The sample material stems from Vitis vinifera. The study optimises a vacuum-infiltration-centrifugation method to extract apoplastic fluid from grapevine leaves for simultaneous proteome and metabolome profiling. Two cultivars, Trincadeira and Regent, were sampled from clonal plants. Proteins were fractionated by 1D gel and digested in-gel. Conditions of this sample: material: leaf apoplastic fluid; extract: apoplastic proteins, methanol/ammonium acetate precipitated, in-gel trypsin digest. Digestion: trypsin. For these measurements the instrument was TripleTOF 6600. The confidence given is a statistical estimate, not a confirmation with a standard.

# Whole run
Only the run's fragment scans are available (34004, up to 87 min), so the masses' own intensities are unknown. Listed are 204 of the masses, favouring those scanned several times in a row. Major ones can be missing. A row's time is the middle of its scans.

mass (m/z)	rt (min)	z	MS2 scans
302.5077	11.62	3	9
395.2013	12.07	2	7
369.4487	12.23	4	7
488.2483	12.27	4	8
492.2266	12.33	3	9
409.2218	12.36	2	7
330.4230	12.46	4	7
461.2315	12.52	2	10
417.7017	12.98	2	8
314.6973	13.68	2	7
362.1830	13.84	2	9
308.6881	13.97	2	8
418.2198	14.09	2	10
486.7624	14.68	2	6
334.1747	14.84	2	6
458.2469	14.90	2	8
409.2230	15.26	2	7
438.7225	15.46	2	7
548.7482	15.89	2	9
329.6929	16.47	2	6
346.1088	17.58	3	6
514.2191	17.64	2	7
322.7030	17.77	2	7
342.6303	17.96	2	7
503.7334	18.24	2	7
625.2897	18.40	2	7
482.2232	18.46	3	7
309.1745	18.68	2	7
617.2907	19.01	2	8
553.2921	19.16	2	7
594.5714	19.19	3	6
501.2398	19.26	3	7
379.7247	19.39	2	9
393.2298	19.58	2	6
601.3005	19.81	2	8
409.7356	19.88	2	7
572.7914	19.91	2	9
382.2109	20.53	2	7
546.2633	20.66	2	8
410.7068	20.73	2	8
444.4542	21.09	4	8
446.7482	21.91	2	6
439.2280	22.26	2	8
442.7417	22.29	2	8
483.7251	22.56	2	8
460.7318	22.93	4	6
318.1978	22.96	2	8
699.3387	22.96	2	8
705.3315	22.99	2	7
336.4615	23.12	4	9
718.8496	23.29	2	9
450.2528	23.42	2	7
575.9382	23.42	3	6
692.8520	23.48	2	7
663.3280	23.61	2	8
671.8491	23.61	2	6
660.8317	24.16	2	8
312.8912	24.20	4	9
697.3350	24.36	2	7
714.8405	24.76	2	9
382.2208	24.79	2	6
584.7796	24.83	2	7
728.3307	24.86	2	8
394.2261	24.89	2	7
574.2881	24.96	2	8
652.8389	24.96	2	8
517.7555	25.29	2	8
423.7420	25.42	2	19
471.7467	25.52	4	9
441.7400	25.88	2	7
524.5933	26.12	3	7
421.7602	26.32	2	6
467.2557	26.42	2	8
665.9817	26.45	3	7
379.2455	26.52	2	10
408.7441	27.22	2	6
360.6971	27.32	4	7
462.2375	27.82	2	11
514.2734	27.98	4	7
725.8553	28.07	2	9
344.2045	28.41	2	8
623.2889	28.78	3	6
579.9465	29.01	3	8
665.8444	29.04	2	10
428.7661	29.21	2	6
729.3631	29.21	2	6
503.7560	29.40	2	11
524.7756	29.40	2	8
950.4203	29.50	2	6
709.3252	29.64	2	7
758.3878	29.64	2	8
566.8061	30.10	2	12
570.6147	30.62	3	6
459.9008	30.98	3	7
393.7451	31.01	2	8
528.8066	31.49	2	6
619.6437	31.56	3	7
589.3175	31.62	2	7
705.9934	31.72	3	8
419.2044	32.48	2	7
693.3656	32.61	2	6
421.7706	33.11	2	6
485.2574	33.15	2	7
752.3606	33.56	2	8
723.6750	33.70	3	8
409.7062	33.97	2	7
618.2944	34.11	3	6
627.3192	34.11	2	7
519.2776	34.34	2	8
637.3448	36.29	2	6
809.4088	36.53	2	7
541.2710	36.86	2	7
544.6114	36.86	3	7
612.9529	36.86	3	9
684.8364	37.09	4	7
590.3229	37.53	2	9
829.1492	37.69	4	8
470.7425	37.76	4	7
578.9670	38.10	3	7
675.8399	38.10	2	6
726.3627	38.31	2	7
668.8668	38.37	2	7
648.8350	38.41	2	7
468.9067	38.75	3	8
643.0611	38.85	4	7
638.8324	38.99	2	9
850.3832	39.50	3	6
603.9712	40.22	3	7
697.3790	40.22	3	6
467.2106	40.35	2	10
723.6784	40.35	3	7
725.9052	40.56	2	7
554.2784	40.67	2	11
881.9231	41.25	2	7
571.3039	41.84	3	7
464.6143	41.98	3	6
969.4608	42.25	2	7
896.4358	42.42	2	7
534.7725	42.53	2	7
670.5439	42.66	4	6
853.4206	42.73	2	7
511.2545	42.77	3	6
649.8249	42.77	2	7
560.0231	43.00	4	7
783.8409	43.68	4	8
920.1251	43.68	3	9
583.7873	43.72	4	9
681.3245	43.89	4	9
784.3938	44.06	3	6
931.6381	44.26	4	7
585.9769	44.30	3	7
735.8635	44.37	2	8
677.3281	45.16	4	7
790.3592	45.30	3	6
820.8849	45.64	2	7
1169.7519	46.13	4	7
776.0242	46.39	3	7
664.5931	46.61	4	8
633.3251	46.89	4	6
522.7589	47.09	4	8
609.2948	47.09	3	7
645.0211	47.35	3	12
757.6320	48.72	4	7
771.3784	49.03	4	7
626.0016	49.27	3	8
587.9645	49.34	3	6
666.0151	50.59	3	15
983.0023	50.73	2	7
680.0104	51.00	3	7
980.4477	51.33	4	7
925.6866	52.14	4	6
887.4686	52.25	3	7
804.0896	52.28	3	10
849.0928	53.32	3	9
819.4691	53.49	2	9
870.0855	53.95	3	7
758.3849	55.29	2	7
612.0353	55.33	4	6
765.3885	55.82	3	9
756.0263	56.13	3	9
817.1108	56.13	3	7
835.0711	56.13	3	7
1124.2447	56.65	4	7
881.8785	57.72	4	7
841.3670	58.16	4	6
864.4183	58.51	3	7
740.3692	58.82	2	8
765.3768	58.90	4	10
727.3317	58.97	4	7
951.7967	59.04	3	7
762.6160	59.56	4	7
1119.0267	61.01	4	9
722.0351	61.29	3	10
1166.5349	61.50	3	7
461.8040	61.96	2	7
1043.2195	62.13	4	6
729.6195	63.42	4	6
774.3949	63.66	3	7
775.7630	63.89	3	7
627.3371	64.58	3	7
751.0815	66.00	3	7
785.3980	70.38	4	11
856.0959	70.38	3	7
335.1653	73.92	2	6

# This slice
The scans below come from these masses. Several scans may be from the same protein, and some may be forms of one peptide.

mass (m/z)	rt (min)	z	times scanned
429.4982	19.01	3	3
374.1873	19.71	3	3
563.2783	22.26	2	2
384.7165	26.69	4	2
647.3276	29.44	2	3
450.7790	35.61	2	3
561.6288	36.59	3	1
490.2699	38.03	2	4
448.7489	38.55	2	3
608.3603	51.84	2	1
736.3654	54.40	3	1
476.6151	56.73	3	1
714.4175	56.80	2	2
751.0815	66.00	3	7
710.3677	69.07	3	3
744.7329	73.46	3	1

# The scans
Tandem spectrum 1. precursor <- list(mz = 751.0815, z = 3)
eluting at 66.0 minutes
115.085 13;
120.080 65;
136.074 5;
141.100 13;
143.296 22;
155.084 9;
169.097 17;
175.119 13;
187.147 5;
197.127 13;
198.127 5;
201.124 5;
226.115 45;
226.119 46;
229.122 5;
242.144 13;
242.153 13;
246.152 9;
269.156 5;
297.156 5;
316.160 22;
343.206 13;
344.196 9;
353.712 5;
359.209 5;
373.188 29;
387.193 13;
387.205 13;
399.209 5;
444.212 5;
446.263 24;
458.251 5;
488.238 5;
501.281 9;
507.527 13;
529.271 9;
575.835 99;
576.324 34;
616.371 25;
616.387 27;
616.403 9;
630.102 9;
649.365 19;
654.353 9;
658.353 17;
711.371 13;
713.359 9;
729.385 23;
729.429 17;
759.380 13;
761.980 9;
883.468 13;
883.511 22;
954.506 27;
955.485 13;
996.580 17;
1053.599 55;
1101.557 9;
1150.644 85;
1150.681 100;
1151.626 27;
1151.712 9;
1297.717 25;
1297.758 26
Annotated peaks: no assignments
Sequence: no peptide assigned

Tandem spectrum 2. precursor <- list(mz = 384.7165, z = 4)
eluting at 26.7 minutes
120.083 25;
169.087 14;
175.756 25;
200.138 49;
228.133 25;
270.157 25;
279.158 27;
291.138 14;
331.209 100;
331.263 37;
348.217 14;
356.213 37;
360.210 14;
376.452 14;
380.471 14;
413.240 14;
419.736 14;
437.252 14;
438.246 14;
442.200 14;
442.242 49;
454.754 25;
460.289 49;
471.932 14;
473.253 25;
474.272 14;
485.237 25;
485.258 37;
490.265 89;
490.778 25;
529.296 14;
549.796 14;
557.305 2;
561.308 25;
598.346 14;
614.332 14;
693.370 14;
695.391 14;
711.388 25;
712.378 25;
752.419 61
Annotated peaks: 331.21 y3 +GVR, 557.31 y5 +PE, 279.16 y5++, 614.33 y6 +G, 711.39 y7 +P, 549.80 y10++ +HHI, 228.13 b2 +NL, 712.38 b6, 413.24 b7++ +I, 490.27 b9++ +PG, 442.24 y4-H2O, 270.16 y5-H2O++, 693.37 y7-H2O, 200.14 a2, 380.47 parent-NH3++++, 485.26 int(PIHH), 598.35 int(PIHHI), 695.39 int(PIHHIP)
Sequence: NLPIHHIPGPEGVR (99%)
Source protein: NAD-dependent epimerase/dehydratase domain-containing protein (VIT_05s0020g04510, F6HDW4)

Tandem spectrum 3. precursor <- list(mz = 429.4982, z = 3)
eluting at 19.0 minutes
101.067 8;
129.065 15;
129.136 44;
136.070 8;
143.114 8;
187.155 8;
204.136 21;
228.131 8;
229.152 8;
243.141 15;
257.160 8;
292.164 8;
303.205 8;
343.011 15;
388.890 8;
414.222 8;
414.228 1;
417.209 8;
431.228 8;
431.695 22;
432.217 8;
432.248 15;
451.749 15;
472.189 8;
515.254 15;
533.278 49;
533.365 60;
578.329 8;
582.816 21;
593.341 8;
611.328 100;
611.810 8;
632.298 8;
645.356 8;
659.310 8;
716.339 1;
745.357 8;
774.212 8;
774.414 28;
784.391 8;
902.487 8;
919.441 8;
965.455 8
Annotated peaks: no assignments
Sequence: unknown

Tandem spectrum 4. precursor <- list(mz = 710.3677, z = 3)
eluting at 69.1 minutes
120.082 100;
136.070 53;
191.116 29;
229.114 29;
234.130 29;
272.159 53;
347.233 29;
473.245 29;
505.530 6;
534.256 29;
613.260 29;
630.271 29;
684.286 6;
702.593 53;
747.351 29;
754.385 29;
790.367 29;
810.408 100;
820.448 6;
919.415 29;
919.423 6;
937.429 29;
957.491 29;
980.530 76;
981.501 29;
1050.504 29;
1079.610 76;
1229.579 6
Annotated peaks: 347.23 y3 +LSK, 810.41 y7, 980.53 y9 +GL, 1079.61 y10 +V, 790.37 b8, 937.43 b9 +F, 1050.50 b10 +I, 919.42 b9-H2O, 191.12 a2, 120.08 immonium F
Sequence: AFANTGVEFIVGLGNEYLSK (90%)
Source protein: glucan endo-1,3-beta-D-glucosidase (VitviT2T_001909, A0ABY9BHI4)

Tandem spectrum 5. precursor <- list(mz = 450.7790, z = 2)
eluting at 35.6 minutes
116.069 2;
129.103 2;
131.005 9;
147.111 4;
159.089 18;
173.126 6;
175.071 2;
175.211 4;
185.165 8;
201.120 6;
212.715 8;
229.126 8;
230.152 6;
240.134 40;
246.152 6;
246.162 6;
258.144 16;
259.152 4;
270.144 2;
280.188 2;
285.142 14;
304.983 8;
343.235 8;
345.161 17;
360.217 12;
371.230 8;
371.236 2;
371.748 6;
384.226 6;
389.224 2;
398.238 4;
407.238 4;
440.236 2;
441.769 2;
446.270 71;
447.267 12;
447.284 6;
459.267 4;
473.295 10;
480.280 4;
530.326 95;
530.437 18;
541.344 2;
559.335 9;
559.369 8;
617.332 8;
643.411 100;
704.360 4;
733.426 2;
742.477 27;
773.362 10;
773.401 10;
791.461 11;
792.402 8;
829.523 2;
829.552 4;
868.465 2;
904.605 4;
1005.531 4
Annotated peaks: 147.11 y1 +K, 360.22 y3 +NV, 473.30 y4 +I, 530.33 y5 +G, 643.41 y6 +L, 742.48 y7 +V, 371.75 y7++, 829.52 y8 +S, 258.14 b3 +ASV, 371.23 b4 +L, 541.34 b6 +GI, 129.10 y1-H2O, 240.13 b3-H2O, 230.15 a3, 343.24 a4, 441.77 parent-H2O++, 384.23 int(GINV), 398.24 int(LGIN), 259.15 b3 isotope
Sequence: ASVLGINVK (99%)
Source protein: Bifunctional inhibitor/plant lipid transfer protein/seed storage helical domain-containing protein (VitviT2T_004825, A0ABY9BSQ0)

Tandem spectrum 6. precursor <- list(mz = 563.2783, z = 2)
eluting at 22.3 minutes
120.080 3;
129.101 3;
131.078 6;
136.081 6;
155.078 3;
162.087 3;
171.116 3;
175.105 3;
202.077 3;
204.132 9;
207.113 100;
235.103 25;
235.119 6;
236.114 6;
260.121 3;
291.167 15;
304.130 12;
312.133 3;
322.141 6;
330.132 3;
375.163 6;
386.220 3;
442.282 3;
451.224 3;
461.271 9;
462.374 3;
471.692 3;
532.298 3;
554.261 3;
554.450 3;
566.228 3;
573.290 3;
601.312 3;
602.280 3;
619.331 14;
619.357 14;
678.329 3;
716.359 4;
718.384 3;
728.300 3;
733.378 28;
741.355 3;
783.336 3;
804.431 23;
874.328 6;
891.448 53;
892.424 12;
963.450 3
Annotated peaks: 204.13 y2 +GK, 291.17 y3 +S, 461.27 y5 +GI, 532.30 y6 +A, 619.33 y7 +S, 733.38 y8 +N, 804.43 y9 +A, 891.45 y10 +S, 235.10 b2 +SF, 322.14 b3 +S, 129.10 y1-H2O, 601.31 y7-H2O, 716.36 y8-NH3, 304.13 b3-H2O, 375.16 b4-H2O, 207.11 a2, 554.26 parent-H2O++, 202.08 int(NS), 120.08 immonium F
Sequence: SFSANSAGISGK (99%)
Source protein: non-specific serine/threonine protein kinase (VIT_01s0011g06150, F6HFB4)

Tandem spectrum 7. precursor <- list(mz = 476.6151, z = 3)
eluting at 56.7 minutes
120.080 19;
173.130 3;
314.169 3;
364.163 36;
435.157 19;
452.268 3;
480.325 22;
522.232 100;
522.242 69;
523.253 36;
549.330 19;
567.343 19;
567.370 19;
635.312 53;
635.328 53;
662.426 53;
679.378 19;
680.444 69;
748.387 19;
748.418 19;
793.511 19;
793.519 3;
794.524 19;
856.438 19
Annotated peaks: 364.16 y3 +C[Carbamidomethyl]GK, 522.23 y5 +SA, 635.31 y6 +I, 748.39 y7 +L, 480.33 b5, 567.34 b6 +S, 680.44 b7 +L, 793.52 b8 +L, 549.33 b6-H2O, 662.43 b7-H2O
Sequence: VPVAISLLISAC[Carbamidomethyl]GK (90%)
Source protein: Bifunctional inhibitor/plant lipid transfer protein/seed storage helical domain-containing protein (VitviT2T_004825, A0ABY9BSQ0)

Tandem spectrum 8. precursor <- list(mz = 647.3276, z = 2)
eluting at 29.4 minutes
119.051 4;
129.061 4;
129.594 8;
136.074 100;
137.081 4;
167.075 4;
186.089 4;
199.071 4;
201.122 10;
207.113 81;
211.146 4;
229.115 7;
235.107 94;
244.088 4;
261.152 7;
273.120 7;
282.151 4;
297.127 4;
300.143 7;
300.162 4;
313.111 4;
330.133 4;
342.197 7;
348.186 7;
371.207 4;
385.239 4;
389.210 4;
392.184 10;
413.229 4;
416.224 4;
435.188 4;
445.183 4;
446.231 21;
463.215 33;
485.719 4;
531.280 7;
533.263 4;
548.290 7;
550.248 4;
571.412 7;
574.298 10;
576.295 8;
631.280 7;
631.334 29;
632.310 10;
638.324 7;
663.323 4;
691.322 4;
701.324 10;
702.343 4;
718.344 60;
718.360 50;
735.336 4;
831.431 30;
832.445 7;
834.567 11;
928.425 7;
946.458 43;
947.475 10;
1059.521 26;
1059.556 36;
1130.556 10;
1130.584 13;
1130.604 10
Annotated peaks: 261.15 y2 +NK, 389.21 y3 +Q, 446.23 y4 +G, 574.30 y5 +Q, 631.33 y6 +G, 718.34 y7 +S, 831.43 y8 +L, 416.22 y8++, 946.46 y9 +D, 1059.56 y10 +L, 1130.58 y11 +A, 235.11 b2 +YA, 348.19 b3 +L, 463.22 b4 +D, 576.30 b5 +L, 663.32 b6 +S, 371.21 y3-H2O, 701.32 y7-NH3, 928.43 y9-H2O, 702.34 b7-H2O, 1130.56 b11-NH3, 207.11 a2, 638.32 parent-H2O++, 186.09 int(GQ), 201.12 int(LS), 229.12 int(LD), 273.12 int(SGQ), 342.20 int(LDL), 136.07 immonium Y, 832.45 y8 isotope, 947.48 y9 isotope
Sequence: YALDLSGQGQNK (99%)
Source protein: glucan endo-1,3-beta-D-glucosidase (VitviT2T_012917, A0ABY9CG54)

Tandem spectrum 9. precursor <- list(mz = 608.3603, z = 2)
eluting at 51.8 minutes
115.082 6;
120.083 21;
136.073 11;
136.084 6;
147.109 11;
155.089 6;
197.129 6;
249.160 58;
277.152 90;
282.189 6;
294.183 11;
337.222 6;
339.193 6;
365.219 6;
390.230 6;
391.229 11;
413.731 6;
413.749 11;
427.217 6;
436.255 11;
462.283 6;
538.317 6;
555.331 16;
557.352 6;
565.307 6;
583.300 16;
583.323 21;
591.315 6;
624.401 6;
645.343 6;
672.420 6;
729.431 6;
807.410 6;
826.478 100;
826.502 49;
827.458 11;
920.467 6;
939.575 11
Annotated peaks: 147.11 y1 +K, 391.23 y3 +FP, 462.28 y4 +A, 672.42 y6 +PL, 729.43 y7 +G, 365.22 y7++, 826.48 y8 +P, 413.75 y8++, 939.58 y9 +I, 277.15 b2 +IY, 390.23 b3 +I, 249.16 a2, 436.26 int(PGPLA), 583.32 int(PGPLAF), 120.08 immonium F, 136.07 immonium Y
Sequence: IYIPGPLAFPK (99%)
Source protein: peptidylprolyl isomerase (FKBP16-3_1, A0A438DFU1)

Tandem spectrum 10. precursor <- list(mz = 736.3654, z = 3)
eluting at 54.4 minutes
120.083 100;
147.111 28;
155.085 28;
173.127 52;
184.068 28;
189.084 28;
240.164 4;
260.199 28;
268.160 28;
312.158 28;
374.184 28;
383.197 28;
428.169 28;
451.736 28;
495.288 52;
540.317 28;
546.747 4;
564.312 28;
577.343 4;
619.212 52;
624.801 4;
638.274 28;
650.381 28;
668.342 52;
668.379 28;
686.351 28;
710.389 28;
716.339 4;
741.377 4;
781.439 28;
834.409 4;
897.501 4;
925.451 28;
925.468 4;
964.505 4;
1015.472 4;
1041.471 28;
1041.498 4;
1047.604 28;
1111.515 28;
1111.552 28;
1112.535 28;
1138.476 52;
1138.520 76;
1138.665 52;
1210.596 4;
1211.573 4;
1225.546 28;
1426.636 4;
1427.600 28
Annotated peaks: 147.11 y1 +K, 260.20 y2 +I, 1041.47 y8, 1138.52 y9 +P, 1225.55 y10 +S, 1426.64 y12 +NS, 668.38 b7, 781.44 b8 +I, 312.16 b3-H2O, 383.20 b4-H2O, 964.51 b10-H2O, 173.13 a2, 495.29 int(PGLIN)
Sequence: LSEAPGLINSSPYEDGWMIK (90%)
Source protein: Glycine cleavage system H protein (VitviT2T_002410, A0ABY9BJA0)

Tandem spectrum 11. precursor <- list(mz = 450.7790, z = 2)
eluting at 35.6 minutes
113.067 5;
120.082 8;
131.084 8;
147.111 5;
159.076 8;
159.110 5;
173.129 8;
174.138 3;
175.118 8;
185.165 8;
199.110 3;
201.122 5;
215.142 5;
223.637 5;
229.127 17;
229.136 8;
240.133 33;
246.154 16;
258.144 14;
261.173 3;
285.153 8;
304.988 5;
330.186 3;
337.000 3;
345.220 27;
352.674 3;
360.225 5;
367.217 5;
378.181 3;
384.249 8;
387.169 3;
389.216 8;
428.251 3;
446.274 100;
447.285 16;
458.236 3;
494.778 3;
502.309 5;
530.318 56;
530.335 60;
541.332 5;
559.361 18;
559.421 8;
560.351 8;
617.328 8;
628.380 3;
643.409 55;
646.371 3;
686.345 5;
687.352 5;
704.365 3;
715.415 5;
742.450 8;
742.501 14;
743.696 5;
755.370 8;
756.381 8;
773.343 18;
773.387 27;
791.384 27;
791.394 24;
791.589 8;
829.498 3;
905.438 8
Same precursor as scan 5 and at about the same time. Recurring here: scan 5's b3, b6, y1, y3, y5 and y6.
Annotated peaks: 147.11 y1 +K, 360.23 y3 +NV, 530.34 y5 +GI, 643.41 y6 +L, 742.50 y7 +V, 829.50 y8 +S, 159.08 b2 +AS, 258.14 b3 +V, 428.25 b5 +LG, 541.33 b6 +I, 240.13 b3-H2O, 131.08 a2, 285.15 int(GIN)
Sequence: ASVLGINVK (99%)
Source protein: Bifunctional inhibitor/plant lipid transfer protein/seed storage helical domain-containing protein (VitviT2T_004825, A0ABY9BSQ0)

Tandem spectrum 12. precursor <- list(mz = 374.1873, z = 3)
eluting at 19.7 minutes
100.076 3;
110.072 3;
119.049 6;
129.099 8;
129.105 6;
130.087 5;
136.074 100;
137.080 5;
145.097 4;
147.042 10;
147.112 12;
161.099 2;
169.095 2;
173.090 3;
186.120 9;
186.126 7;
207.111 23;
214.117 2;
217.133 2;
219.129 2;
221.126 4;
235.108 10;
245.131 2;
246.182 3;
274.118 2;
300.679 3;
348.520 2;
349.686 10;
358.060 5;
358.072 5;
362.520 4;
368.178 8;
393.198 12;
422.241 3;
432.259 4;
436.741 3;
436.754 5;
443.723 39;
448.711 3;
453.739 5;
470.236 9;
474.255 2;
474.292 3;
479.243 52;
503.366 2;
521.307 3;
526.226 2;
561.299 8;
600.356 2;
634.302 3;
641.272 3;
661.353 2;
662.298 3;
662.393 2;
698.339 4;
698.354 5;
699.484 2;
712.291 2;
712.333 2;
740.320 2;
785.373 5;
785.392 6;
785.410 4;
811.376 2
Annotated peaks: 147.11 y1 +K, 246.18 y2 +V, 432.26 y3 +W, 561.30 y4 +E, 698.35 y5 +H, 349.69 y5++, 785.39 y6 +S, 393.20 y6++, 443.72 y7++ +T, 479.24 y8++ +A, 235.11 b2 +YA, 129.10 y1-H2O, 130.09 y1-NH3, 470.24 y8-H2O++, 207.11 a2, 368.18 parent-H2O+++, 145.10 int(AT-CO), 173.09 int(AT), 110.07 immonium H, 136.07 immonium Y, 137.08 immonium Y isotope
Sequence: YATSHEWVK (99%)
Source protein: Glycine cleavage system H protein (VitviT2T_002410, A0ABY9BJA0)

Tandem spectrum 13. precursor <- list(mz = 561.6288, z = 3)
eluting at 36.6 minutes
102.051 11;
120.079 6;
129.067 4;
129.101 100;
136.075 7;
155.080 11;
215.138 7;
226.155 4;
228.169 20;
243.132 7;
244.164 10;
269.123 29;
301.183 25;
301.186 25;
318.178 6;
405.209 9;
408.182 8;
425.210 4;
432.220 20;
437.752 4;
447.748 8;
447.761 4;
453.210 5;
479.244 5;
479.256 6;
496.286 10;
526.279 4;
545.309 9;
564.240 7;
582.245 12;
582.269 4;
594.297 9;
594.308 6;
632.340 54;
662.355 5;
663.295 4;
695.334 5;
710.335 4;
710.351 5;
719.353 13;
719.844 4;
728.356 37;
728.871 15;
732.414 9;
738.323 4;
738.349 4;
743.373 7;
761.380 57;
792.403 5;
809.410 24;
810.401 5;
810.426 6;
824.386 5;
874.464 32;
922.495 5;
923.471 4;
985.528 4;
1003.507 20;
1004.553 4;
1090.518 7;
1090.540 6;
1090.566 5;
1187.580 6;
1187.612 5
Annotated peaks: 244.16 y2 +PK, 301.19 y3 +G, 545.31 y5 +LM, 632.34 y6 +S, 761.38 y7 +E, 874.46 y8 +L, 1003.51 y9 +E, 1090.54 y10 +S, 1187.58 y11 +P, 594.30 y11++, 728.36 y14++ +PGN, 792.40 y15++ +K, 228.17 b2 +VK, 496.29 b5 +PGN, 809.41 b8 +PSE, 405.21 b8++, 922.50 b9 +L, 129.10 y1-H2O, 226.16 y2-H2O, 743.37 y7-H2O, 719.35 y14-H2O++, 719.84 y14-NH3++, 479.26 b5-NH3, 662.36 b7-H2O, 155.08 int(PG), 215.14 int(EL-CO), 243.13 int(EL), 269.12 int(PGN), 453.21 int(PGNPS), 582.25 int(PGNPSE), 810.40 b8 isotope, 810.43 b8 isotope
Sequence: VKPGNPSELESLMGPK (99%)
Source protein: a variant or close relative of Glycine cleavage system H protein (VitviT2T_002410, A0ABY9BJA0)

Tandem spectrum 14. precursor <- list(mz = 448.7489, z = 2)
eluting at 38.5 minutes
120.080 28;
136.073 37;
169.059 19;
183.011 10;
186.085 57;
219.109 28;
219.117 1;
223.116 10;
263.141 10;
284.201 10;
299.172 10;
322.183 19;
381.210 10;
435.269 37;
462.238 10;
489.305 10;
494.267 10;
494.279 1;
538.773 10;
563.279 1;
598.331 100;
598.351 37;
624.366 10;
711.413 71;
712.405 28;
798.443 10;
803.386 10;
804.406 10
Annotated peaks: 322.18 y2 +FR, 435.27 y3 +I, 598.33 y4 +Y, 711.41 y5 +L, 186.09 b2 +GQ, 299.17 b3 +L, 462.24 b4 +Y, 169.06 b2-NH3, 120.08 immonium F, 136.07 immonium Y, 712.41 y5 isotope
Sequence: GQLYIFR (90%)
Source protein: peptidylprolyl isomerase (FKBP16-3_1, A0A438DFU1)

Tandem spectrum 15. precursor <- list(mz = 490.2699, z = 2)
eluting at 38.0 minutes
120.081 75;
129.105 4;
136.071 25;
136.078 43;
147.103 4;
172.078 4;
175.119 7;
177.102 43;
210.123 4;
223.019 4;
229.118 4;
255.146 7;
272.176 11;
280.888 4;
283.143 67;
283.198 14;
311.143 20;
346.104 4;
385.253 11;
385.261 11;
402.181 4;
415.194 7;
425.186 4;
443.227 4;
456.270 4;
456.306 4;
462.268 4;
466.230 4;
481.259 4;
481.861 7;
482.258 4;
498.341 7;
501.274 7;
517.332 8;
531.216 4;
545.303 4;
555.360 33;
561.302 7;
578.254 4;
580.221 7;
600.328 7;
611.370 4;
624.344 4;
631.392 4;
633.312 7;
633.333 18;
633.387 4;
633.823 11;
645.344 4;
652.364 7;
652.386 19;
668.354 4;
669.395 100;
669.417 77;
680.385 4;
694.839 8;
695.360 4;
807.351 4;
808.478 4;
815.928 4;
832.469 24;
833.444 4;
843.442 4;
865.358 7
Annotated peaks: 175.12 y1 +R, 272.18 y2 +P, 385.25 y3 +L, 498.34 y4 +L, 555.36 y5 +G, 669.40 y6 +N, 832.47 y7 +Y, 311.14 b2 +FY, 425.19 b3 +N, 255.15 y2-NH3, 652.39 y6-NH3, 578.25 b5-NH3, 283.14 a2, 481.26 parent-H2O++, 120.08 immonium F, 136.08 immonium Y
Sequence: FYNGLLPR (99%)
Source protein: glucan endo-1,3-beta-D-glucosidase (VitviT2T_012917, A0ABY9CG54)

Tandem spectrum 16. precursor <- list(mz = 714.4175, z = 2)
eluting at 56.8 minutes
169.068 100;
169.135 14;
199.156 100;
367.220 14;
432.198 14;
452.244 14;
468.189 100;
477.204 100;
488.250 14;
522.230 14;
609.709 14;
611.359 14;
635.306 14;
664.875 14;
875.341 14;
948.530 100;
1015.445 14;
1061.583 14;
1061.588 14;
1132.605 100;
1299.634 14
Annotated peaks: 522.23 y5, 635.31 y6 +I, 948.53 y9 +SLL, 1061.59 y10 +I, 1132.61 y11 +A, 664.88 y13++ +PV, 367.22 b4, 169.14 a2
Sequence: VPVAISLLISAC[Carbamidomethyl]GK (90%)
Source protein: Bifunctional inhibitor/plant lipid transfer protein/seed storage helical domain-containing protein (VitviT2T_004825, A0ABY9BSQ0)

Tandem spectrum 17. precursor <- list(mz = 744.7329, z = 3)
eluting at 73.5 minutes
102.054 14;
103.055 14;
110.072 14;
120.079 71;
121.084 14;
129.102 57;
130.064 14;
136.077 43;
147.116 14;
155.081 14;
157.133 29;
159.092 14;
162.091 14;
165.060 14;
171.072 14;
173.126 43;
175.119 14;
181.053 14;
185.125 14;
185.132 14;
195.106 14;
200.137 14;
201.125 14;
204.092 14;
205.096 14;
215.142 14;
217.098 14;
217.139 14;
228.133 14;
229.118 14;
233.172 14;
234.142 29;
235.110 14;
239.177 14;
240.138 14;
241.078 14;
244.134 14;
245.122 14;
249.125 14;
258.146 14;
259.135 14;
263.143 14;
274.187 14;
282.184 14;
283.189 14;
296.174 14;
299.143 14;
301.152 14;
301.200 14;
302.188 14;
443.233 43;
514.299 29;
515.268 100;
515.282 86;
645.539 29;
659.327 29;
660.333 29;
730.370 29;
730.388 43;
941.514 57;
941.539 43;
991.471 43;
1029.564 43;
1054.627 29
Annotated peaks: 147.12 y1 +K, 234.14 y2 +S, 515.28 y5 +PPS, 258.15 y5++, 659.33 y7 +GS, 730.37 y8 +A, 1029.56 y11 +SLV, 205.10 b2 +FG, 129.10 y1-H2O, 228.13 int(LGG), 120.08 immonium F, 121.08 immonium F isotope, 660.33 y7 isotope
Sequence: FGVC[Carbamidomethyl]ADLLGGLVSLVAGSPPSSK via the M+1 peak (85%)
Source protein: Bifunctional inhibitor/plant lipid transfer protein/seed storage helical domain-containing protein (VitviT2T_004825, A0ABY9BSQ0)

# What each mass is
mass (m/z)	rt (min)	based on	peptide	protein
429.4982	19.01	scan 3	not assigned	-
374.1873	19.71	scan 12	YATSHEWVK	Glycine cleavage system H protein (A0ABY9BJA0)
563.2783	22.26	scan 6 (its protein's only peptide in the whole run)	SFSANSAGISGK	non-specific serine/threonine protein kinase (F6HFB4) (rests on one peptide)
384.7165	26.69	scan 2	NLPIHHIPGPEGVR	NAD-dependent epimerase/dehydratase domain-containing protein (F6HDW4)
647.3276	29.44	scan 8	YALDLSGQGQNK	glucan endo-1,3-beta-D-glucosidase (A0ABY9CG54)
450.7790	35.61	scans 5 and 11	ASVLGINVK	Bifunctional inhibitor/plant lipid transfer protein/seed storage helical domain-containing protein (A0ABY9BSQ0)
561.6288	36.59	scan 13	VKPGNPSELESLMGPK	a variant or close relative of Glycine cleavage system H protein (A0ABY9BJA0)
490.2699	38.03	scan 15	FYNGLLPR	glucan endo-1,3-beta-D-glucosidase (A0ABY9CG54)
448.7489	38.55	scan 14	GQLYIFR	peptidylprolyl isomerase (A0A438DFU1)
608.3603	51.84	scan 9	IYIPGPLAFPK	peptidylprolyl isomerase (A0A438DFU1)
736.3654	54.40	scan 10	LSEAPGLINSSPYEDGWMIK	Glycine cleavage system H protein (A0ABY9BJA0)
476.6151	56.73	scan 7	VPVAISLLISAC[Carbamidomethyl]GK	Bifunctional inhibitor/plant lipid transfer protein/seed storage helical domain-containing protein (A0ABY9BSQ0)
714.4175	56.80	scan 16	VPVAISLLISAC[Carbamidomethyl]GK	Bifunctional inhibitor/plant lipid transfer protein/seed storage helical domain-containing protein (A0ABY9BSQ0)
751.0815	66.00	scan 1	not assigned	-
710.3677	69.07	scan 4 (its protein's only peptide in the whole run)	AFANTGVEFIVGLGNEYLSK	glucan endo-1,3-beta-D-glucosidase (A0ABY9BHI4) (rests on one peptide)
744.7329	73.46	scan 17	FGVC[Carbamidomethyl]ADLLGGLVSLVAGSPPSSK via the M+1 peak	Bifunctional inhibitor/plant lipid transfer protein/seed storage helical domain-containing protein (A0ABY9BSQ0)

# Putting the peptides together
- Scans 5, 7, 11, 16 and 17: 3 peptides of Bifunctional inhibitor/plant lipid transfer protein/seed storage helical domain-containing protein (VitviT2T_004825, A0ABY9BSQ0). These scans cover residues 52-74 and 97-119 of its 128 residues.
- Scans 8 and 15: 2 peptides of glucan endo-1,3-beta-D-glucosidase (VitviT2T_012917, A0ABY9CG54). These scans cover residues 285-292 and 341-352 of its 479 residues.
- Scans 9 and 14: 2 peptides of peptidylprolyl isomerase (FKBP16-3_1, A0A438DFU1). These scans cover residues 176-182 and 207-217 of its 251 residues.
- Scans 10, 12 and 13: 3 peptides of Glycine cleavage system H protein (VitviT2T_002410, A0ABY9BJA0) or of its close relatives.